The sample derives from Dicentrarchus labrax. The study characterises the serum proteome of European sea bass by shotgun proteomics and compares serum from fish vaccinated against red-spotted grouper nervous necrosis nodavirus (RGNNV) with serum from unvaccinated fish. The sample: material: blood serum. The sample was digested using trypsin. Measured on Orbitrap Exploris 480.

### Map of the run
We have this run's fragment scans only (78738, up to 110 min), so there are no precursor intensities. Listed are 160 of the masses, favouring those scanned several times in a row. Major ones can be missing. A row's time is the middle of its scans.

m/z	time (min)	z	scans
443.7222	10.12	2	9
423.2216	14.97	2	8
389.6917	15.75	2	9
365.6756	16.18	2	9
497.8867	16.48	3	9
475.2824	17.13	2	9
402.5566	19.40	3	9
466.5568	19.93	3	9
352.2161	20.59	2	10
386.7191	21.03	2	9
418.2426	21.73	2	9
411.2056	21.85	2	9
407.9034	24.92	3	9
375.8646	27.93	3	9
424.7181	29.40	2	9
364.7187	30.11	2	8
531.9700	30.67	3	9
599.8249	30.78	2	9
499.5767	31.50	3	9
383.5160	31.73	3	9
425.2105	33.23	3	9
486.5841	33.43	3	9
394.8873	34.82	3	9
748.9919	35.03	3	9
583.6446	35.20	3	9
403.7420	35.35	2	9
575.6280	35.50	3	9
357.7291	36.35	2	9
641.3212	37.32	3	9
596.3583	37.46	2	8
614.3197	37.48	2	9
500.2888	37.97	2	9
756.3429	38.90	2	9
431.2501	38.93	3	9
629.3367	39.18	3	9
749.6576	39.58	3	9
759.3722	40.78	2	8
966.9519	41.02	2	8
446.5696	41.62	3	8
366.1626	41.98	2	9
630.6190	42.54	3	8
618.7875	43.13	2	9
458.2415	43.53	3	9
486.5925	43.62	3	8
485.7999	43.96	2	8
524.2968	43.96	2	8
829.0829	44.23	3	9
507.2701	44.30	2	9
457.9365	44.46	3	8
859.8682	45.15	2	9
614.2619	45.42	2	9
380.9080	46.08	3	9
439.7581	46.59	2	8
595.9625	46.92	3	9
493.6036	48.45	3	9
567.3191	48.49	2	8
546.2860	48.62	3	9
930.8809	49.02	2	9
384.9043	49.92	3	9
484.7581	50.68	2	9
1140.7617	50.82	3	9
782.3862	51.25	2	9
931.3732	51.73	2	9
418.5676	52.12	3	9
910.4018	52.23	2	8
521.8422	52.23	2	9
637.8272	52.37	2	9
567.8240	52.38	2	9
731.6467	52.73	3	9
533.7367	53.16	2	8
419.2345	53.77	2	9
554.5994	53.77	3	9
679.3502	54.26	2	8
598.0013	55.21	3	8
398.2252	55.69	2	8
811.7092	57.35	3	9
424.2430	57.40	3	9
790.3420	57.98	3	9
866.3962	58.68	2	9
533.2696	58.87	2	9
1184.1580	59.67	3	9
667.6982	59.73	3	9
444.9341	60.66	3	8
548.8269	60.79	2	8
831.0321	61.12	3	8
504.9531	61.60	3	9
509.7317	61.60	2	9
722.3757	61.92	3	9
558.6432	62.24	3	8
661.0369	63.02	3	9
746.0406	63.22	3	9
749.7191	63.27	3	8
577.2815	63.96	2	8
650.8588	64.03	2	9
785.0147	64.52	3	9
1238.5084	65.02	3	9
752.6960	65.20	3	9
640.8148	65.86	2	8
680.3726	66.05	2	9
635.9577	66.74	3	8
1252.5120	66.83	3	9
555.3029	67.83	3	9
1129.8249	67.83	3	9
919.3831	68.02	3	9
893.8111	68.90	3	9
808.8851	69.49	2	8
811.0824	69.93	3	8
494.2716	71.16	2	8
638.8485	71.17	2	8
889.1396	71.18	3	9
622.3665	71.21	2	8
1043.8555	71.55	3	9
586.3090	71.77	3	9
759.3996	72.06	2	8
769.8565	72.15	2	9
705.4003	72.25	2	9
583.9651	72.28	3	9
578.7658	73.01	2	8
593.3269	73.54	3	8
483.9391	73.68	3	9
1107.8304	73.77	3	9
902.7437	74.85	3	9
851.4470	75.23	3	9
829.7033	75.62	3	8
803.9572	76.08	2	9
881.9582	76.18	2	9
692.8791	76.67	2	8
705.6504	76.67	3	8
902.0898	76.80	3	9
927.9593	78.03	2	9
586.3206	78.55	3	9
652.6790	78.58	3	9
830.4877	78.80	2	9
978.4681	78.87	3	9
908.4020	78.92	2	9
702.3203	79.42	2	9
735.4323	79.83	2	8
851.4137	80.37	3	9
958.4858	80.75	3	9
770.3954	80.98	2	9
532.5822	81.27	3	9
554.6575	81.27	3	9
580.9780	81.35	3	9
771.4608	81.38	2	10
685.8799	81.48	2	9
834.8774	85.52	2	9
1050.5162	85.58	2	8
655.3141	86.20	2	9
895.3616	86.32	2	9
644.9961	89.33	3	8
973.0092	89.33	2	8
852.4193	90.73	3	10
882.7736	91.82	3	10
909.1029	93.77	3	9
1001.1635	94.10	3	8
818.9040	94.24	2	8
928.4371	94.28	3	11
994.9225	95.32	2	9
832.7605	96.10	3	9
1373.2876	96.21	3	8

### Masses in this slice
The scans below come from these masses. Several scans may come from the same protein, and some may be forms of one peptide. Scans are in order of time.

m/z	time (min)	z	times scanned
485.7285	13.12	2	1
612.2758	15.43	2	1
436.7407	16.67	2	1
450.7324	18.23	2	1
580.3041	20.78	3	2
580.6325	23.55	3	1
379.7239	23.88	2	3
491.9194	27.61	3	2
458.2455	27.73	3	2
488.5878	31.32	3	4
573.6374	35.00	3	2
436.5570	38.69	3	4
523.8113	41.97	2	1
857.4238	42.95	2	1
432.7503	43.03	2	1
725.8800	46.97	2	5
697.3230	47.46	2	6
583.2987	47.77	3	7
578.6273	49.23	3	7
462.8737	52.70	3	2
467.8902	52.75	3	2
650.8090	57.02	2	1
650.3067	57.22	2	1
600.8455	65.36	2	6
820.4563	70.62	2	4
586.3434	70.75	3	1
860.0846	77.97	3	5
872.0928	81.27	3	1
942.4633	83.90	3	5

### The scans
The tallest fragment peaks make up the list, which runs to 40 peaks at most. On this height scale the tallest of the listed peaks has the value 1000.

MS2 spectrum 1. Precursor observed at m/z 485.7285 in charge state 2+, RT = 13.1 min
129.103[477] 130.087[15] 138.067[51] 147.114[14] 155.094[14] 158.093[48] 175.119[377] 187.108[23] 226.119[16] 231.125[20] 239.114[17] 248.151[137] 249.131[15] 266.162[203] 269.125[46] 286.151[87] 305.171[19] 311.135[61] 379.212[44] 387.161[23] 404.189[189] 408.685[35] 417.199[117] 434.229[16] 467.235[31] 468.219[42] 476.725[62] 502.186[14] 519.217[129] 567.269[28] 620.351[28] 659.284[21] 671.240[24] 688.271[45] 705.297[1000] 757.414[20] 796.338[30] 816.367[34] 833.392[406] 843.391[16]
Proposed peptide: HKWDNDR (confident, 99%)
Marked peaks: y1 175.119, y3 404.189, y4 519.217, y5 705.297, y6 833.392, y6^2 417.199, b2 266.162, b4 567.269, b6 796.338, y1-NH3 158.093, y3-NH3 387.161, y4-NH3 502.186, y5-NH3 688.271, y6-NH3 816.367, y6-NH3^2 408.685, b2-H2O 248.151, b3-H2O 434.229, parent-H2O^2 476.725

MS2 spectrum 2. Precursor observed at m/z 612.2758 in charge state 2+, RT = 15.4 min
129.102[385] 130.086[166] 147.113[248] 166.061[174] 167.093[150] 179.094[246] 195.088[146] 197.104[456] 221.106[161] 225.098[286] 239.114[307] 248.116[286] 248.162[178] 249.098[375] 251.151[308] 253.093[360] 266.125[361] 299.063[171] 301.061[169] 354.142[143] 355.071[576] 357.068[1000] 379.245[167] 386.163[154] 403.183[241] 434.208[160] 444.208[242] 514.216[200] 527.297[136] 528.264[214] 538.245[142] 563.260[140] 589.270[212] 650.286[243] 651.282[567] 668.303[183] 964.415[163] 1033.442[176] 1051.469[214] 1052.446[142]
Proposed peptide: none found

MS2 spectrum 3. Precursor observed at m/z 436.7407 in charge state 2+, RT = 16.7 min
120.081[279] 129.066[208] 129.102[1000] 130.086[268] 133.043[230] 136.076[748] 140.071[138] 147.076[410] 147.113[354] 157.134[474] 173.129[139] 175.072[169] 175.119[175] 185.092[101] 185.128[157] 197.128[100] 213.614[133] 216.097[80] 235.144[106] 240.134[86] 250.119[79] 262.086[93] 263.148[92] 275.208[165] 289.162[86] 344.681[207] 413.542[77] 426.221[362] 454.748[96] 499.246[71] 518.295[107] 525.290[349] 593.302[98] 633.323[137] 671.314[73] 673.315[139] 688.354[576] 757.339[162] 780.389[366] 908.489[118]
Proposed peptide: ALYVHNR (confident, 99%)
Marked peaks: y1 175.119, y2 289.162, y3 426.221, y4 525.290, y4^2 263.148, y5 688.354, y5^2 344.681, b2 185.128, a2 157.134, imm Y 136.076

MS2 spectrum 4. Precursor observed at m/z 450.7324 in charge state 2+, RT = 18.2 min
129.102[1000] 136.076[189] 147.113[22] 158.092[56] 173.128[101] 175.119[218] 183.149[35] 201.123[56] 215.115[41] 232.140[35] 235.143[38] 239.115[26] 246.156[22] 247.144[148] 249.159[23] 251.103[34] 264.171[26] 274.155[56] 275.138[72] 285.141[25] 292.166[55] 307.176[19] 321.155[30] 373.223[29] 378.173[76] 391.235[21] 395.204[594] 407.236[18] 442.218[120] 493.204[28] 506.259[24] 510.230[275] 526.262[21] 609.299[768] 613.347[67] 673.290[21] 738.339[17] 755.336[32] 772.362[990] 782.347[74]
Proposed peptide: KYVDYGR (confident, 99%)
Marked peaks: y1 175.119, y2 232.140, y3 395.204, y4 510.230, y5 609.299, y6 772.362, b2 292.166, b3 391.235, b4 506.259, y1-NH3 158.092, y2-NH3 215.115, y4-NH3 493.204, y6-NH3 755.336, b2-H2O 274.155, b2-NH3 275.138, b3-H2O 373.223, a2 264.171, parent-NH3^2 442.218, imm Y 136.076

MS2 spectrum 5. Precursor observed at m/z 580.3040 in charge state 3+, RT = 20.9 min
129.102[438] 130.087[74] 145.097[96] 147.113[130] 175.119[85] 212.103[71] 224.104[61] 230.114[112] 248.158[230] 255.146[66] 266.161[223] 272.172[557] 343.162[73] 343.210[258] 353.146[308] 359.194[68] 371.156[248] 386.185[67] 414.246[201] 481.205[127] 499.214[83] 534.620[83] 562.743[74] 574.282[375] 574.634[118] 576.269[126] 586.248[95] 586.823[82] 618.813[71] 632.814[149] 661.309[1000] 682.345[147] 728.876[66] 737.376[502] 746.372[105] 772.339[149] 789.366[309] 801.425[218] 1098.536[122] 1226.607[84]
Proposed peptide: HKWDNDRAQIVQTK (confident, 99%)
Marked peaks: y1 147.113, y2 248.158, y10^2 586.823, y12^2 737.376, y13^2 801.425, y13^3 534.620, b2 266.161, b9^2 576.269, b10^2 632.814, b11^2 682.345, b12^2 746.372, y1-H2O 129.102, y1-NH3 130.087, y3-NH3 359.194, parent-NH3^3 574.634

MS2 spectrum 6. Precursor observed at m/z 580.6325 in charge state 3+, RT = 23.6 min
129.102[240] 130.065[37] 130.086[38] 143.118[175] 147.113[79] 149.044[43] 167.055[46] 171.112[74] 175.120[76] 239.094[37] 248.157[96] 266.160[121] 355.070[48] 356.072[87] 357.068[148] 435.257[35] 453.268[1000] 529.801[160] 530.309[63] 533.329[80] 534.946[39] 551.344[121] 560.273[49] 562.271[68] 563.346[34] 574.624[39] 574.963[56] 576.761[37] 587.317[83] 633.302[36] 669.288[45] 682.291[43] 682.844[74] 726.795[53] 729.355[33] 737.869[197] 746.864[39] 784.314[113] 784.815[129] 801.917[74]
Relative to scan 5, the neutral mass is about 0.99 Da heavier. Shared peaks include scan 5's b2, y1 and y2. Shifted by that mass, divided by the ion's charge: that scan's b9^2 to 576.761, b10^2 to 633.302, b11^2 to 682.844, b12^2 to 746.864, y10^2 to 587.317.
Proposed peptide: HKWDN[+0.9840]DRAQIVQTK (confident, 98%)
Marked peaks: y1 147.113, y2 248.157, y9^2 529.801, y10^2 587.317, y12^2 737.869, y13^2 801.917, y13^3 534.946, b2 266.160, b5 682.291, b9^2 576.761, b10^2 633.302, b11^2 682.844, b12^2 746.864, y1-H2O 129.102, y1-NH3 130.086, y12-NH3^2 729.355, parent-H2O^3 574.624, parent-NH3^3 574.963

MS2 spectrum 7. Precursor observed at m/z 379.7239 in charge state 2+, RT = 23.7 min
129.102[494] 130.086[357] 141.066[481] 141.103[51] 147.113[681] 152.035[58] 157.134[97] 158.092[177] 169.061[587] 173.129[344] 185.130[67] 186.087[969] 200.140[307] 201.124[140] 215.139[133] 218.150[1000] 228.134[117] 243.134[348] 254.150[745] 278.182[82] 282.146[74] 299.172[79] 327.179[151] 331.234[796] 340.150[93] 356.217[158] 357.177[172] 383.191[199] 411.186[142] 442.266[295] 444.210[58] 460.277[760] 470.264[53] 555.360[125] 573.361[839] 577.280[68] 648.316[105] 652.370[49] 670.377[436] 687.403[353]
Proposed peptide: ANIEIAK (confident, 99%)
Marked peaks: y1 147.113, y2 218.150, y3 331.234, y4 460.277, y5 573.361, y6 687.403, b2 186.087, b3 299.172, y1-H2O 129.102, y1-NH3 130.086, y2-H2O 200.140, y2-NH3 201.124, y4-H2O 442.266, y5-H2O^2 278.182, y6-NH3 670.377, b2-NH3 169.061, b3-NH3 282.146, b4-NH3 411.186, a2 158.092, internal IA-CO 157.134, internal IA 185.130, internal IE-CO 215.139, internal NI 228.134, internal IE 243.134, internal IEI 356.217, internal NIE 357.177, internal NIEI 470.264

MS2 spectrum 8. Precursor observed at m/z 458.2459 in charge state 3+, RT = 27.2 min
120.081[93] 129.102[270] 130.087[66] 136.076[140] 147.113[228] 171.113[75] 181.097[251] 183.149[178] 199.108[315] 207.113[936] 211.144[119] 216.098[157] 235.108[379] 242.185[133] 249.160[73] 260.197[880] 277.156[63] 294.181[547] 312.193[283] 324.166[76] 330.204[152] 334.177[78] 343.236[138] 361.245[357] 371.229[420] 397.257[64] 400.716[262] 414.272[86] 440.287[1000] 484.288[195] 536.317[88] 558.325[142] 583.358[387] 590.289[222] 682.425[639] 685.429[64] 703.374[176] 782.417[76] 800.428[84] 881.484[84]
Proposed peptide: SQLYVSHPLSNK (fairly confident, 90%)
Marked peaks: y1 147.113, y5 558.325, y7 782.417, y8 881.484, b2 216.098, y1-H2O 129.102, y1-NH3 130.087, imm Y 136.076
Probable second peptide in the scan: SFVVSHLK/2 at m/z 458.77, with b2 235.108, y2 260.197, b3 334.177, y3 397.257, y4 484.288, y5 583.358, y6 682.425

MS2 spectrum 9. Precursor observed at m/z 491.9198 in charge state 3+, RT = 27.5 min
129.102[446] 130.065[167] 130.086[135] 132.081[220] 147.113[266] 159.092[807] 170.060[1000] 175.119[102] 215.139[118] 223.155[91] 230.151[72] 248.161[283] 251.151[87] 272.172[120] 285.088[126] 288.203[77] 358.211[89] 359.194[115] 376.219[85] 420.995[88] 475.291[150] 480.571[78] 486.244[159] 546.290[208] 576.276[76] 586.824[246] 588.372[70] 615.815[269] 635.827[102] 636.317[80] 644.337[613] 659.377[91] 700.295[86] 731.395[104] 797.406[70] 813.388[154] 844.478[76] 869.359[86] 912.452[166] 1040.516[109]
Relative to scan 5, the neutral mass is about 265.15 Da lighter. The peaks in common include that scan's y1, y2 and y10^2.
Proposed peptide: WDNDRAQIVQTK (confident, 99%)
Marked peaks: y1 147.113, y2 248.161, y3 376.219, y4 475.291, y5 588.372, y10^2 586.824, y11^2 644.337, y1-H2O 129.102, y1-NH3 130.086, y2-H2O 230.151, y3-H2O 358.211, y3-NH3 359.194, y11-NH3^2 635.827, b7-NH3 869.359, parent-NH3^3 486.244, imm W 159.092

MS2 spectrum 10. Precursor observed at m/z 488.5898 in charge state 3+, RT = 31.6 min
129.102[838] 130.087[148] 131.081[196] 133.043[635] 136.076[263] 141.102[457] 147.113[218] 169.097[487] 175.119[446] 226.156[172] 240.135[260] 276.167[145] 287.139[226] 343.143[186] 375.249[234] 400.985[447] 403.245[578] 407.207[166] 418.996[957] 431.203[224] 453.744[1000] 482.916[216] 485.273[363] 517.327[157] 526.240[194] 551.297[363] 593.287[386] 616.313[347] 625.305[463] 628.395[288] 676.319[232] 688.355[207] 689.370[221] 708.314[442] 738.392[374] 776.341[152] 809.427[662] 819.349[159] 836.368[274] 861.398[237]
Proposed peptide: RFVPKQDWMTR (confident, 99%)
Marked peaks: y1 175.119, y2 276.167, y3 407.207, y4 593.287, y5 708.314, y6 836.368, b3 403.245, b5 628.395, y6-NH3 819.349, a3 375.249, parent-NH3^3 482.916

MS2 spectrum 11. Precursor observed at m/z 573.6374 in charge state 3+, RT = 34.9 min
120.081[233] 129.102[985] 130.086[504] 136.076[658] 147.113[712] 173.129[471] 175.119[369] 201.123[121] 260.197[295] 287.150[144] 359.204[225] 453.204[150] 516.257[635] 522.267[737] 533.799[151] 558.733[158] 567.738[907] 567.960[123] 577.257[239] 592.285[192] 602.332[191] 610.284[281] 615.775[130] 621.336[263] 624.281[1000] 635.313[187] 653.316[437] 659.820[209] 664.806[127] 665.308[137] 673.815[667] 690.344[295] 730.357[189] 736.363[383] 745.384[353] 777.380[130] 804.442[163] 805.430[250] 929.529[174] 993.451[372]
Proposed peptide: FRPDHHDNDLVLLK (confident, 99%)
Marked peaks: y1 147.113, y2 260.197, y8 929.529, y9^2 533.799, y10^2 602.332, b4 516.257, b5 653.316, b7^2 453.204, b9^2 567.738, b10^2 624.281, b11^2 673.815, b12^2 730.357, y1-H2O 129.102, y1-NH3 130.086, b2-NH3 287.150, b9-H2O^2 558.733, b11-H2O^2 664.806, b11-NH3^2 665.308, parent-NH3^3 567.960, imm F 120.081

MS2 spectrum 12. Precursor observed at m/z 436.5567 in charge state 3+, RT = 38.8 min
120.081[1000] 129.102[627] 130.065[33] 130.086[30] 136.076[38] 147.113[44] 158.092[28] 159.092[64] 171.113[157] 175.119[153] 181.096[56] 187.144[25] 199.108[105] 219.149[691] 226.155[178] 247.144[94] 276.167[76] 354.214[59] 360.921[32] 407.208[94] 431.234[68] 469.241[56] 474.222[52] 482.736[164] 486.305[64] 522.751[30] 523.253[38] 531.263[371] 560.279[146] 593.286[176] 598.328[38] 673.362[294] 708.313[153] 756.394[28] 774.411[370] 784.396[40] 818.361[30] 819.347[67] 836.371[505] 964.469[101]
Relative to scan 10, this peptide measures about 156.10 Da lighter. Recurring here: scan 10's y1, y2, y3, y4, y5 and y6. Moved by the same mass: that scan's b3 to 247.144 (b2 here).
Proposed peptide: FVPKQDWMTR (confident, 99%)
Marked peaks: y1 175.119, y2 276.167, y3 407.208, y4 593.286, y5 708.313, y6 836.371, y7 964.469, y7^2 482.736, y8^2 531.263, b2 247.144, y1-NH3 158.092, y6-H2O 818.361, y6-NH3 819.347, y7-NH3^2 474.222, y8-NH3^2 522.751, a2 219.149, internal PK 226.155, internal PKQ 354.214, internal PKQD 469.241, imm F 120.081, imm W 159.092, y8-NH3^2 iso1 523.253

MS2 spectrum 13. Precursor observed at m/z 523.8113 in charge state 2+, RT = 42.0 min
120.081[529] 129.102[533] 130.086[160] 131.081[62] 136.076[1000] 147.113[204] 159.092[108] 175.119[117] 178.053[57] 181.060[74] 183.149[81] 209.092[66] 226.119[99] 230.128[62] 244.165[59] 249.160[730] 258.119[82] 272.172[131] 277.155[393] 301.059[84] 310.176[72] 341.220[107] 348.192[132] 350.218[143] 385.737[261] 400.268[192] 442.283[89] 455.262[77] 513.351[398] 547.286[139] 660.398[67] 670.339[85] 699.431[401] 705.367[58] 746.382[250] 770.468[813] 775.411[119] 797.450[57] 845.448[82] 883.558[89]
Proposed peptide: YLAWIKPR (confident, 99%)
Marked peaks: y1 175.119, y2 272.172, y3 400.268, y4 513.351, y5 699.431, y5^2 350.218, y6 770.468, y6^2 385.737, y7 883.558, y7^2 442.283, b2 277.155, b3 348.192, a2 249.160, imm Y 136.076, imm W 159.092

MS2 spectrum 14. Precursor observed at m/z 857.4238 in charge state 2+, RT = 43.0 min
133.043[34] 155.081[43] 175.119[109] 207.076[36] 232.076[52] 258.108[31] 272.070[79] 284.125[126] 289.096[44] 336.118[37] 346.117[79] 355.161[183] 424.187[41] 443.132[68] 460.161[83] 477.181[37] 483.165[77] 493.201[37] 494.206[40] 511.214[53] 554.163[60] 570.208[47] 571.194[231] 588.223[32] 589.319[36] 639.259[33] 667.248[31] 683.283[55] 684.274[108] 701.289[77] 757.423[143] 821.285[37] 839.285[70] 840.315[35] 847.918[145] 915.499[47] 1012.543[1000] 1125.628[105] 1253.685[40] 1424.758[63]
Proposed peptide: QC[+57.0215]GNQLPGTPVATVDR isolated at M+1 (confident, 99%)
Marked peaks: y1 175.119, y7 757.423, y9 915.499, y10 1012.543, y11 1125.628, y12 1253.685, y14 1424.758, b2 289.096, b3 346.117, b4 460.161, b5 588.223, b2-NH3 272.070, b4-NH3 443.132, b5-H2O 570.208, b5-NH3 571.194, b6-NH3 684.274, parent-H2O^2 847.918, internal PG 155.081, imm C(cam) 133.043

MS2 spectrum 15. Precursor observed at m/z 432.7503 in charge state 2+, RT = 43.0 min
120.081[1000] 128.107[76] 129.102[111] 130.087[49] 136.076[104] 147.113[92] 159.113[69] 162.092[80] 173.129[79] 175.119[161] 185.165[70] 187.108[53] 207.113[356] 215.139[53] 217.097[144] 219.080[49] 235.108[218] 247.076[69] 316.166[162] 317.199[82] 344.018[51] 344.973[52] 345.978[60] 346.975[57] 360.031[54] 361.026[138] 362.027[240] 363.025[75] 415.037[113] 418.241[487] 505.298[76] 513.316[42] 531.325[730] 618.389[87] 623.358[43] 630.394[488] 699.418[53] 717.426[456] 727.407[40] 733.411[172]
Proposed peptide: FSVLTAAR (confident, 99%)
Marked peaks: y1 175.119, y4 418.241, y5 531.325, y6 630.394, y7 717.426, b2 235.108, y5-H2O 513.316, y7-H2O 699.418, b2-H2O 217.097, b3-H2O 316.166, a2 207.113, internal SV-CO 159.113, internal SV 187.108, internal LT 215.139, imm F 120.081

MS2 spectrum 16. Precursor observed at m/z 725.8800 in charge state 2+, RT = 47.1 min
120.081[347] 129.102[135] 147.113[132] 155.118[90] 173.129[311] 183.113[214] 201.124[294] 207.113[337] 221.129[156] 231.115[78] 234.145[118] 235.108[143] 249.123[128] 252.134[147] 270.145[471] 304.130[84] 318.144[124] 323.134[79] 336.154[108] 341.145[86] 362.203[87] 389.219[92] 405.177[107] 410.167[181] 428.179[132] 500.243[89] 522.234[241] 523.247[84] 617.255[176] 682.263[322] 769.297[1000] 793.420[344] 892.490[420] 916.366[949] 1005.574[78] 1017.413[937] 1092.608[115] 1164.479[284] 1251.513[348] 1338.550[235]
Proposed peptide: ETQSIVGSQQVFK (fairly confident, 90%)
Marked peaks: y1 147.113, y7 793.420, y8 892.490, y9 1005.574, y10 1092.608, y1-H2O 129.102, b3-H2O 341.145, b4-H2O 428.179, imm F 120.081
Probable second peptide in the scan: LSSFTFSC[+57.0215]C[+57.0215]QSK/2 at m/z 726.32, with b2 201.124, y2 234.145, y3 362.203, y4 522.234, y5 682.263, y6 769.297, y7 916.366, y8 1017.413, y9 1164.479, y10 1251.513, y11 1338.550

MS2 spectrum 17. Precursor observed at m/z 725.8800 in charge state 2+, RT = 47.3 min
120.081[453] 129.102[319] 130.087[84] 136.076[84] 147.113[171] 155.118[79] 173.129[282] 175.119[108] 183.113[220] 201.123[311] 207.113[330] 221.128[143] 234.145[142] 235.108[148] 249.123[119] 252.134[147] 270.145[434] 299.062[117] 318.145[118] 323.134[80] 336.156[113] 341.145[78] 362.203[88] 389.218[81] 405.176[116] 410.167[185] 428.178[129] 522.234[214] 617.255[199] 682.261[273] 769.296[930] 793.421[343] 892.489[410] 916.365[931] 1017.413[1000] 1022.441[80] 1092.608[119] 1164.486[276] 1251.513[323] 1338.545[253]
Same precursor as scan 16 and at about the same time. Shared peaks include that scan's y1, y7, y8 and y10.
Proposed peptide: ETQSIVGSQQVFK (fairly confident, 90%)
Marked peaks: y1 147.113, y7 793.421, y8 892.489, y10 1092.608, y1-H2O 129.102, y1-NH3 130.087, b3-H2O 341.145, b4-H2O 428.178, imm F 120.081
Probable second peptide in the scan: LSSFTFSC[+57.0215]C[+57.0215]QSK/2 at m/z 726.32, with b2 201.123, y2 234.145, y3 362.203, y4 522.234, y5 682.261, y6 769.296, y7 916.365, y8 1017.413, y9 1164.486, y10 1251.513, y11 1338.545

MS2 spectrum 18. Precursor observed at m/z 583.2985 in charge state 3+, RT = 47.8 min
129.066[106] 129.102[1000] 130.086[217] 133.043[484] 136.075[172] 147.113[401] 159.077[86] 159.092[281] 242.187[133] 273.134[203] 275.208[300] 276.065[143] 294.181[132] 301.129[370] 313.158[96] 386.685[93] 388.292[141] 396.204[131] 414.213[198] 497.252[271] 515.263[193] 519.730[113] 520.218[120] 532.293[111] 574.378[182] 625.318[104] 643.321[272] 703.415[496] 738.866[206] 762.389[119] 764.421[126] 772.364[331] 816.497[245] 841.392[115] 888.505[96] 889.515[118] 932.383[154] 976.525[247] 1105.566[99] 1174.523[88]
Proposed peptide: unassigned

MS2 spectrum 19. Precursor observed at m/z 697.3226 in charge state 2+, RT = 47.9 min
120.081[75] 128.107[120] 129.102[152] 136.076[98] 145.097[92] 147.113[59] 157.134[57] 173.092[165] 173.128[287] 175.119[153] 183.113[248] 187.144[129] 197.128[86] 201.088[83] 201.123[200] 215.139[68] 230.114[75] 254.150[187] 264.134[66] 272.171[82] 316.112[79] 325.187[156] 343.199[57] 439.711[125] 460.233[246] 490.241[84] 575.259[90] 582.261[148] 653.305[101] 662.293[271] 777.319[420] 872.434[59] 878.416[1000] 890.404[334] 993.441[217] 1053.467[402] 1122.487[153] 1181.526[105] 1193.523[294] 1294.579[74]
Proposed peptide: VTAEDPQYWER (confident, 99%)
Marked peaks: y1 175.119, y3 490.241, y4 653.305, y6 878.416, y6^2 439.711, y7 993.441, y8 1122.487, y9 1193.523, y10 1294.579, b2 201.123, b2-H2O 183.113, b3-H2O 254.150, a2 173.128, internal TA-CO 145.097, internal TA 173.092, internal AE 201.088, internal AED 316.112, internal PQYW 575.259, imm Y 136.076

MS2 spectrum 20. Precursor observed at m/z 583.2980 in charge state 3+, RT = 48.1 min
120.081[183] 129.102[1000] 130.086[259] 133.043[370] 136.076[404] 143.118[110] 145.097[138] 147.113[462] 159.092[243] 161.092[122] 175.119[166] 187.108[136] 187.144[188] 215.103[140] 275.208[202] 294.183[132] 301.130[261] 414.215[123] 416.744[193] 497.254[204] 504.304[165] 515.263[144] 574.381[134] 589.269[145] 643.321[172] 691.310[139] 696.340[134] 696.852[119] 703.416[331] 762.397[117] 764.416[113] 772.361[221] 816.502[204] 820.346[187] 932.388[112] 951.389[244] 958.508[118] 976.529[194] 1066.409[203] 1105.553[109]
Proposed peptide: unknown

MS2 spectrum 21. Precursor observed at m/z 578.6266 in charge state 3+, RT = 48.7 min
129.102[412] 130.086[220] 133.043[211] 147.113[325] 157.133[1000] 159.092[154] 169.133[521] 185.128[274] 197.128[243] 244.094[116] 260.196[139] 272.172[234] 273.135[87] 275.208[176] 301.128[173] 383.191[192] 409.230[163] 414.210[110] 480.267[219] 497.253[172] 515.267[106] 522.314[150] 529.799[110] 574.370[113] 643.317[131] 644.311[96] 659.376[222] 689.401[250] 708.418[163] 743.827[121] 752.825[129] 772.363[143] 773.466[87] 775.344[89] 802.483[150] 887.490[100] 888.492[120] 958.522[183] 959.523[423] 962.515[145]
Proposed peptide: HYLTQEC[+57.0215]IDWLKK (confident, 99%)
Marked peaks: y1 147.113, y2 275.208, y4 574.370, y5 689.401, y6 802.483, y7 962.515, b2 301.128, b3 414.210, b4 515.267, b5 643.317, b6 772.363, y1-H2O 129.102, y1-NH3 130.086, b4-H2O 497.253, a2 273.135, imm C(cam) 133.043, imm W 159.092

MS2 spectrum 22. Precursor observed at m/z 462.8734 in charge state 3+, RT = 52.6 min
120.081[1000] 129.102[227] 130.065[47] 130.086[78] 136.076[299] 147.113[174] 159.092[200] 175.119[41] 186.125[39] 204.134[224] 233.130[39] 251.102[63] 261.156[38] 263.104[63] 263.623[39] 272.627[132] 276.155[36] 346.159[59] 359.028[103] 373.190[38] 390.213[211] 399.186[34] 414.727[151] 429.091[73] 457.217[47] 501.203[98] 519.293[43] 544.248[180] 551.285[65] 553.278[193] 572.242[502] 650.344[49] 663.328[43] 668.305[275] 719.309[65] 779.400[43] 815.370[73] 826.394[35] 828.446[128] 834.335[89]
Proposed peptide: unknown

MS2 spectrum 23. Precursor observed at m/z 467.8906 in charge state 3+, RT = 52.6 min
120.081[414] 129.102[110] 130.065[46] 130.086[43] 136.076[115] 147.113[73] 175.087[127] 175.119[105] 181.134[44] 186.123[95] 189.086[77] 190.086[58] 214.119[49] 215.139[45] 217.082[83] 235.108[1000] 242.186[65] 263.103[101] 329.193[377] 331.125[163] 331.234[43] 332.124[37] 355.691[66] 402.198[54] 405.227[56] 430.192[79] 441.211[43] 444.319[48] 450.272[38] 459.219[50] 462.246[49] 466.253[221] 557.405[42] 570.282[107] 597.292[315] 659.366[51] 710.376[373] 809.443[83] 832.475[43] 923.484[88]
Proposed peptide: DFSENVLMHPGR (confident, 99%)
Marked peaks: y1 175.119, y3 329.193, y4 466.253, y5 597.292, y6 710.376, y6^2 355.691, y7 809.443, y7^2 405.227, y8 923.484, y8^2 462.246, y10^2 570.282, b2 263.103, b3-H2O 332.124, a2 235.108, internal NV-CO 186.123, internal SE-CO 189.086, internal NV 214.119, internal SE 217.082, internal SEN 331.125, internal SENV 430.192, imm F 120.081
Probable second peptide in the scan: KDNTIDC[+57.0215]IIAIK/3 at m/z 468.59, with y1 147.113, y3 331.234, y4 444.319, b4 459.219, y5 557.405

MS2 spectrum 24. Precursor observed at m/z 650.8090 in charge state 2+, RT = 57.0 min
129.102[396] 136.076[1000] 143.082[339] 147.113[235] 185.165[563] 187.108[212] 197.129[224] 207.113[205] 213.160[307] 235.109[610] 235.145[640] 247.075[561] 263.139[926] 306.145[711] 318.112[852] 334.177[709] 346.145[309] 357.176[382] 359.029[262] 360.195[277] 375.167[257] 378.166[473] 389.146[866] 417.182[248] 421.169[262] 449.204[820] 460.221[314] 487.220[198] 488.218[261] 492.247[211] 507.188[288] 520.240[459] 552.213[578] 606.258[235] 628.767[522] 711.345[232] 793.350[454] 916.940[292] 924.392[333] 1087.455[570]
Proposed peptide: LVYMTLDEC[+57.0215]R isolated at M+1 (leaning, 75%)
Marked peaks: y6 793.350, y7 924.392, y8 1087.455, b2 213.160, a2 185.165, imm Y 136.076

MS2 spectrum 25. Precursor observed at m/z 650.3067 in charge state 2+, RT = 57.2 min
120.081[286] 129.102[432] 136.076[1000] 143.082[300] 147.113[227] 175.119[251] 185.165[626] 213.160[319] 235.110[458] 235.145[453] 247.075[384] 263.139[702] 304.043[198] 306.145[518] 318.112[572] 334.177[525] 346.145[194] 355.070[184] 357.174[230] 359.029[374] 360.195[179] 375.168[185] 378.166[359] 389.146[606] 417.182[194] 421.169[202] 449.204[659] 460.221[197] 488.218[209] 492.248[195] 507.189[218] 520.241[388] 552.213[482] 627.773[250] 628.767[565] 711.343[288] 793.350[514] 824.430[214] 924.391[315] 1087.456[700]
Proposed peptide: LVYMTLDEC[+57.0215]R (fairly confident, 90%)
Marked peaks: y1 175.119, y6 793.350, y7 924.391, y8 1087.456, b2 213.160, a2 185.165, imm Y 136.076

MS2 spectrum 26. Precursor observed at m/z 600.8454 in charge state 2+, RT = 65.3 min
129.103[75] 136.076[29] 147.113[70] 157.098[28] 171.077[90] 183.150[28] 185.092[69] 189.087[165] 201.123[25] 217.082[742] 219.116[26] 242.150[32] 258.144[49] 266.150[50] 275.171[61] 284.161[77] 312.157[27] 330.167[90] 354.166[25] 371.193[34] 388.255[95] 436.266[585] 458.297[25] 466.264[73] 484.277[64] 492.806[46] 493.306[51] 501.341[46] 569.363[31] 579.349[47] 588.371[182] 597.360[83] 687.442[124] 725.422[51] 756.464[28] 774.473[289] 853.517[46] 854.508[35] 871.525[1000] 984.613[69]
Proposed peptide: TDLPSVSLLQK (confident, 99%)
Marked peaks: y1 147.113, y2 275.171, y3 388.255, y4 501.341, y5 588.371, y6 687.442, y7 774.473, y8 871.525, y8^2 436.266, y9 984.613, y9^2 492.806, b2 217.082, b3 330.167, y1-H2O 129.103, y2-NH3 258.144, y7-H2O 756.464, y8-H2O 853.517, b3-H2O 312.157, a2 189.087, internal PS-CO 157.098, internal PS 185.092, internal SL 201.123, internal LQ 242.150, internal PSV-H2O 266.150, internal PSV 284.161, internal PSVS 371.193, internal PSVSL 484.277, internal PSVSLL 597.360, y9^2 iso1 493.306

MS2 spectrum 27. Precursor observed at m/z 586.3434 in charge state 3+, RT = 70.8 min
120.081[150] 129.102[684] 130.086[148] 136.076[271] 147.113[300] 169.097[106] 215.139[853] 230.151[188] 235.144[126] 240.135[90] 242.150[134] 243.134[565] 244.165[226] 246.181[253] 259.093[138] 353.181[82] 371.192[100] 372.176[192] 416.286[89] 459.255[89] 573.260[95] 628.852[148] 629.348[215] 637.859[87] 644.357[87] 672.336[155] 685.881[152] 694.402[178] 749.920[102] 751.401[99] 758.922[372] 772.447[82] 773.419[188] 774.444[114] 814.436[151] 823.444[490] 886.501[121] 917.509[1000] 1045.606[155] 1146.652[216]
Against scan 26, this peptide measures about 556.33 Da heavier. The peaks in common include scan 26's y1. Moved by the same mass: that scan's b2 to 773.419 (b7 here), b3 to 886.501 (b8 here).
Proposed peptide: SSLLRTDLPSVSLLQK (leaning, 75%)
Marked peaks: y1 147.113, b7 773.419, b8 886.501, b12^2 628.852, y1-H2O 129.102, y1-NH3 130.086, b12^2 iso1 629.348

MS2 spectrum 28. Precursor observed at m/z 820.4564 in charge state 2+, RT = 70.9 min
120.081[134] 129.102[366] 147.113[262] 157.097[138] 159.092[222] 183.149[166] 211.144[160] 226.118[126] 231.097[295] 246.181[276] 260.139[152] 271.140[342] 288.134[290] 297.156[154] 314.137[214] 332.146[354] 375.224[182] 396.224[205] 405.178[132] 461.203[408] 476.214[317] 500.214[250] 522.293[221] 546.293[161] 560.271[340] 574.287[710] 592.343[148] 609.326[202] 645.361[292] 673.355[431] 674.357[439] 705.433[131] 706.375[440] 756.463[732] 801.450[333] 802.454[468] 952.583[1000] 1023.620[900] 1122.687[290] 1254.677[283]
Proposed peptide: TETWVAPVPQAVITK (confident, 99%)
Marked peaks: y1 147.113, y7 756.463, y9 952.583, y10 1023.620, y11 1122.687, b2 231.097, b3 332.146, y1-H2O 129.102, b3-H2O 314.137, b4-H2O 500.214, internal PQA 297.156, internal VPQA 396.224, internal PVPQAV 592.343, imm W 159.092

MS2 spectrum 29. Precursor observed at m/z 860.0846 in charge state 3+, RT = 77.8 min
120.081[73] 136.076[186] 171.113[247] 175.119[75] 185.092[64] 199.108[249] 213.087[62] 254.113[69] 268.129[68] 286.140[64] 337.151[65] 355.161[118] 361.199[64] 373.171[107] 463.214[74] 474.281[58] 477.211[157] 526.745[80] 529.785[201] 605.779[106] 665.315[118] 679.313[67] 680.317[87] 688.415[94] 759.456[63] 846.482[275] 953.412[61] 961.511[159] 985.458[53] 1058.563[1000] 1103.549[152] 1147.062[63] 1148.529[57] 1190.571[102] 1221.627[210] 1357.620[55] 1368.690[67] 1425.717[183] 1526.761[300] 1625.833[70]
Proposed peptide: TPSSPVSC[+57.0215]HVTGFYPDSATLIWR (confident, 99%)
Marked peaks: y1 175.119, y2 361.199, y3 474.281, y5 688.415, y6 759.456, y7 846.482, y8 961.511, y9 1058.563, y9^2 529.785, y10 1221.627, y11 1368.690, y12 1425.717, y13 1526.761, y14 1625.833, y19^2 1103.549, y20^2 1147.062, y21^2 1190.571, b2 199.108, b3 286.140, b4 373.171, b9 953.412, b9^2 477.211, b10^2 526.745, b12^2 605.779, b13 1357.620, b13^2 679.313, b3-H2O 268.129, b4-H2O 355.161, a2 171.113, internal PS 185.092, internal PD 213.087, internal PVSC[+57.0215]HV 680.317, imm F 120.081, imm Y 136.076

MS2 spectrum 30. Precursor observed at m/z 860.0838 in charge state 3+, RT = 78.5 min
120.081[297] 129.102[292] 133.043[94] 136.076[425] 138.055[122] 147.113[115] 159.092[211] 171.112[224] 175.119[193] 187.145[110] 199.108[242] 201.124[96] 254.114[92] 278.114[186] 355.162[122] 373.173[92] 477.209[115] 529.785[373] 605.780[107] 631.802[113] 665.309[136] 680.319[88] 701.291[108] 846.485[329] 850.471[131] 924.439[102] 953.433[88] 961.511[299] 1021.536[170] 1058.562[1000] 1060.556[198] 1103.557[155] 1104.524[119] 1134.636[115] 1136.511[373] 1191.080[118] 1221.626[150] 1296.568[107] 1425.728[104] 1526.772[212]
Same precursor as scan 29. Recurring here: scan 29's y1, y7, y8, y9, y9^2, y10, y12 and y13.
Proposed peptide: TPSSPVSC[+57.0215]HVTGFYPDSATLIWR (confident, 99%)
Marked peaks: y1 175.119, y7 846.485, y8 961.511, y9 1058.562, y9^2 529.785, y10 1221.626, y12 1425.728, y13 1526.772, b2 199.108, b4 373.173, b9^2 477.209, b12^2 605.780, b4-H2O 355.162, a2 171.112, internal VT 201.124, internal PVSC[+57.0215]HV 680.319, imm F 120.081, imm C(cam) 133.043, imm Y 136.076, imm W 159.092

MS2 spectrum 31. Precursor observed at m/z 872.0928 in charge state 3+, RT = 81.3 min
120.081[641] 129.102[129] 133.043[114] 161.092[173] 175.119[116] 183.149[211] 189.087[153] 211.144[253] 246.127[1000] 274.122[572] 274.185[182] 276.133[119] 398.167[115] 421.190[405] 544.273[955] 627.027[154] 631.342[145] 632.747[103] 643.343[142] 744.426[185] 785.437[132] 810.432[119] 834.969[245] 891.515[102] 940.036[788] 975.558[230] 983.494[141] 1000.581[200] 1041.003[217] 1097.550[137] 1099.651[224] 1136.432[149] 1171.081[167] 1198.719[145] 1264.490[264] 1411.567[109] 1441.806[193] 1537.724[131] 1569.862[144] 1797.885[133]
Proposed peptide: C[+57.0215]LFLDSGSDLRPSNFYVVPGNEK (fairly confident, 90%)
Marked peaks: y5 544.273, y6 643.343, y14^2 810.432, y18^2 983.494, y19^2 1041.003, y20^2 1097.550, y21^2 1171.081, b2 274.122, b3 421.190, y1-H2O 129.102, a1 133.043, a2 246.127, internal PGNE 398.167, imm F 120.081

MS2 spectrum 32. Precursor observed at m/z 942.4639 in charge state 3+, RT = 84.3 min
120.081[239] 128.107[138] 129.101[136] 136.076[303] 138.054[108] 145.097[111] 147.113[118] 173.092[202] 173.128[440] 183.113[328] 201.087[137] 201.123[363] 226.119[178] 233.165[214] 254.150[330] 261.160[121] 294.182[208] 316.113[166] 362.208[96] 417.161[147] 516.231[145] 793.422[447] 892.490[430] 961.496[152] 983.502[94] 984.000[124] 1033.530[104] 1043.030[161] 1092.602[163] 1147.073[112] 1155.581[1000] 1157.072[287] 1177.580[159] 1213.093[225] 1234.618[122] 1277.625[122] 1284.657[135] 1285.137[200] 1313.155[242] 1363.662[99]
Compared with scan 16, this peptide measures about 1374.62 Da heavier. The peaks in common include scan 16's y1, y7, y8 and y10.
Proposed peptide: VTAEDPQYWERETQSIVGSQQVFK (confident, 99%)
Marked peaks: y1 147.113, y2 294.182, y4^2 261.160, y7 793.422, y8 892.490, y10 1092.602, y16^2 961.496, y17^2 1043.030, y19^2 1155.581, y20^2 1213.093, y21^2 1277.625, y23^2 1363.662, b2 201.123, b5 516.231, y1-H2O 129.101, y19-NH3^2 1147.073, b2-H2O 183.113, b3-H2O 254.150, a2 173.128, internal TA-CO 145.097, internal TA 173.092, internal AE 201.087, internal PQ 226.119, internal AED 316.113, internal TAED 417.161, imm F 120.081, imm Y 136.076

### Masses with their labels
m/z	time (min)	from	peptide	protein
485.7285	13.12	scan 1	HKWDNDR	MHC class I antigen (K9J904)
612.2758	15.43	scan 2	unassigned	-
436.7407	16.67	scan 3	ALYVHNR	Protein Z, vitamin K-dependent plasma glycoprotein b (A0A8C4HB33)
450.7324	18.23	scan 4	KYVDYGR	MHC class I antigen (K9J904)
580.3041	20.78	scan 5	HKWDNDRAQIVQTK	MHC class I antigen (K9J904)
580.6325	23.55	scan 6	HKWDN[+0.9840]DRAQIVQTK	MHC class I antigen (K9J904)
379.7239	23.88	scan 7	ANIEIAK	MHC class I antigen (K9J904)
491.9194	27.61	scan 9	WDNDRAQIVQTK	MHC class I antigen (K9J904)
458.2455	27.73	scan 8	SQLYVSHPLSNK	Protein Z, vitamin K-dependent plasma glycoprotein b (A0A8C4HB33)
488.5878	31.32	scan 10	RFVPKQDWMTR	MHC class I antigen (K9J904)
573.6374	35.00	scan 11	FRPDHHDNDLVLLK	Protein Z, vitamin K-dependent plasma glycoprotein b (A0A8C4HB33)
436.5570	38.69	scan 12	FVPKQDWMTR	MHC class I antigen (K9J904)
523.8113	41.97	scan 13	YLAWIKPR	Protein Z, vitamin K-dependent plasma glycoprotein b (A0A8C4HB33)
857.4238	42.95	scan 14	QC[+57.0215]GNQLPGTPVATVDR isolated at M+1	Protein Z, vitamin K-dependent plasma glycoprotein b (A0A8C4HB33)
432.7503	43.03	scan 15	FSVLTAAR	Protein Z, vitamin K-dependent plasma glycoprotein b (A0A8C4HB33)
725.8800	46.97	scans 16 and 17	ETQSIVGSQQVFK	MHC class I antigen (K9J904)
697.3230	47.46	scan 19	VTAEDPQYWER	MHC class I antigen (K9J904)
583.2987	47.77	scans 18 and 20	unassigned	-
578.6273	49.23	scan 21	HYLTQEC[+57.0215]IDWLKK	MHC class I antigen (K9J904)
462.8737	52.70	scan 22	unassigned	-
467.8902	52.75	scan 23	DFSENVLMHPGR	Protein Z, vitamin K-dependent plasma glycoprotein b (A0A8C4HB33)
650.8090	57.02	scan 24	LVYMTLDEC[+57.0215]R isolated at M+1 (uncertain)	Protein Z, vitamin K-dependent plasma glycoprotein b (A0A8C4HB33), if the peptide is right
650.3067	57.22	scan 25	LVYMTLDEC[+57.0215]R	Protein Z, vitamin K-dependent plasma glycoprotein b (A0A8C4HB33)
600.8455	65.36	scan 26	TDLPSVSLLQK	a variant or close relative of MHC class I antigen (K9J904)
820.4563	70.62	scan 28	TETWVAPVPQAVITK	a variant or close relative of MHC class I antigen (K9J904)
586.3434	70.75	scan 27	SSLLRTDLPSVSLLQK (uncertain)	a variant or close relative of MHC class I antigen (K9J904), if the peptide is right
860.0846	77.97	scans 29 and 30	TPSSPVSC[+57.0215]HVTGFYPDSATLIWR	a variant or close relative of MHC class I antigen (K9J904)
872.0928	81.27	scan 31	C[+57.0215]LFLDSGSDLRPSNFYVVPGNEK	Protein Z, vitamin K-dependent plasma glycoprotein b (A0A8C4HB33)
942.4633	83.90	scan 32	VTAEDPQYWERETQSIVGSQQVFK	MHC class I antigen (K9J904)

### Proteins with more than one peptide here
- Scans 1, 4, 5, 6, 7, 9, 10, 12, 16, 17, 19, 21, 26, 28, 29, 30 and 32: 14 peptides of MHC class I antigen (K9J904) or of its close relatives. Scan 27 may belong here too.
- Scans 3, 8, 11, 13, 14, 15, 23, 25 and 31: 9 peptides of Protein Z, vitamin K-dependent plasma glycoprotein b (A0A8C4HB33). These scans cover residues 258-288, 295-315, 335-346, 361-382, 499-514 and 542-549 of its 568 residues. Scan 24 may belong here too.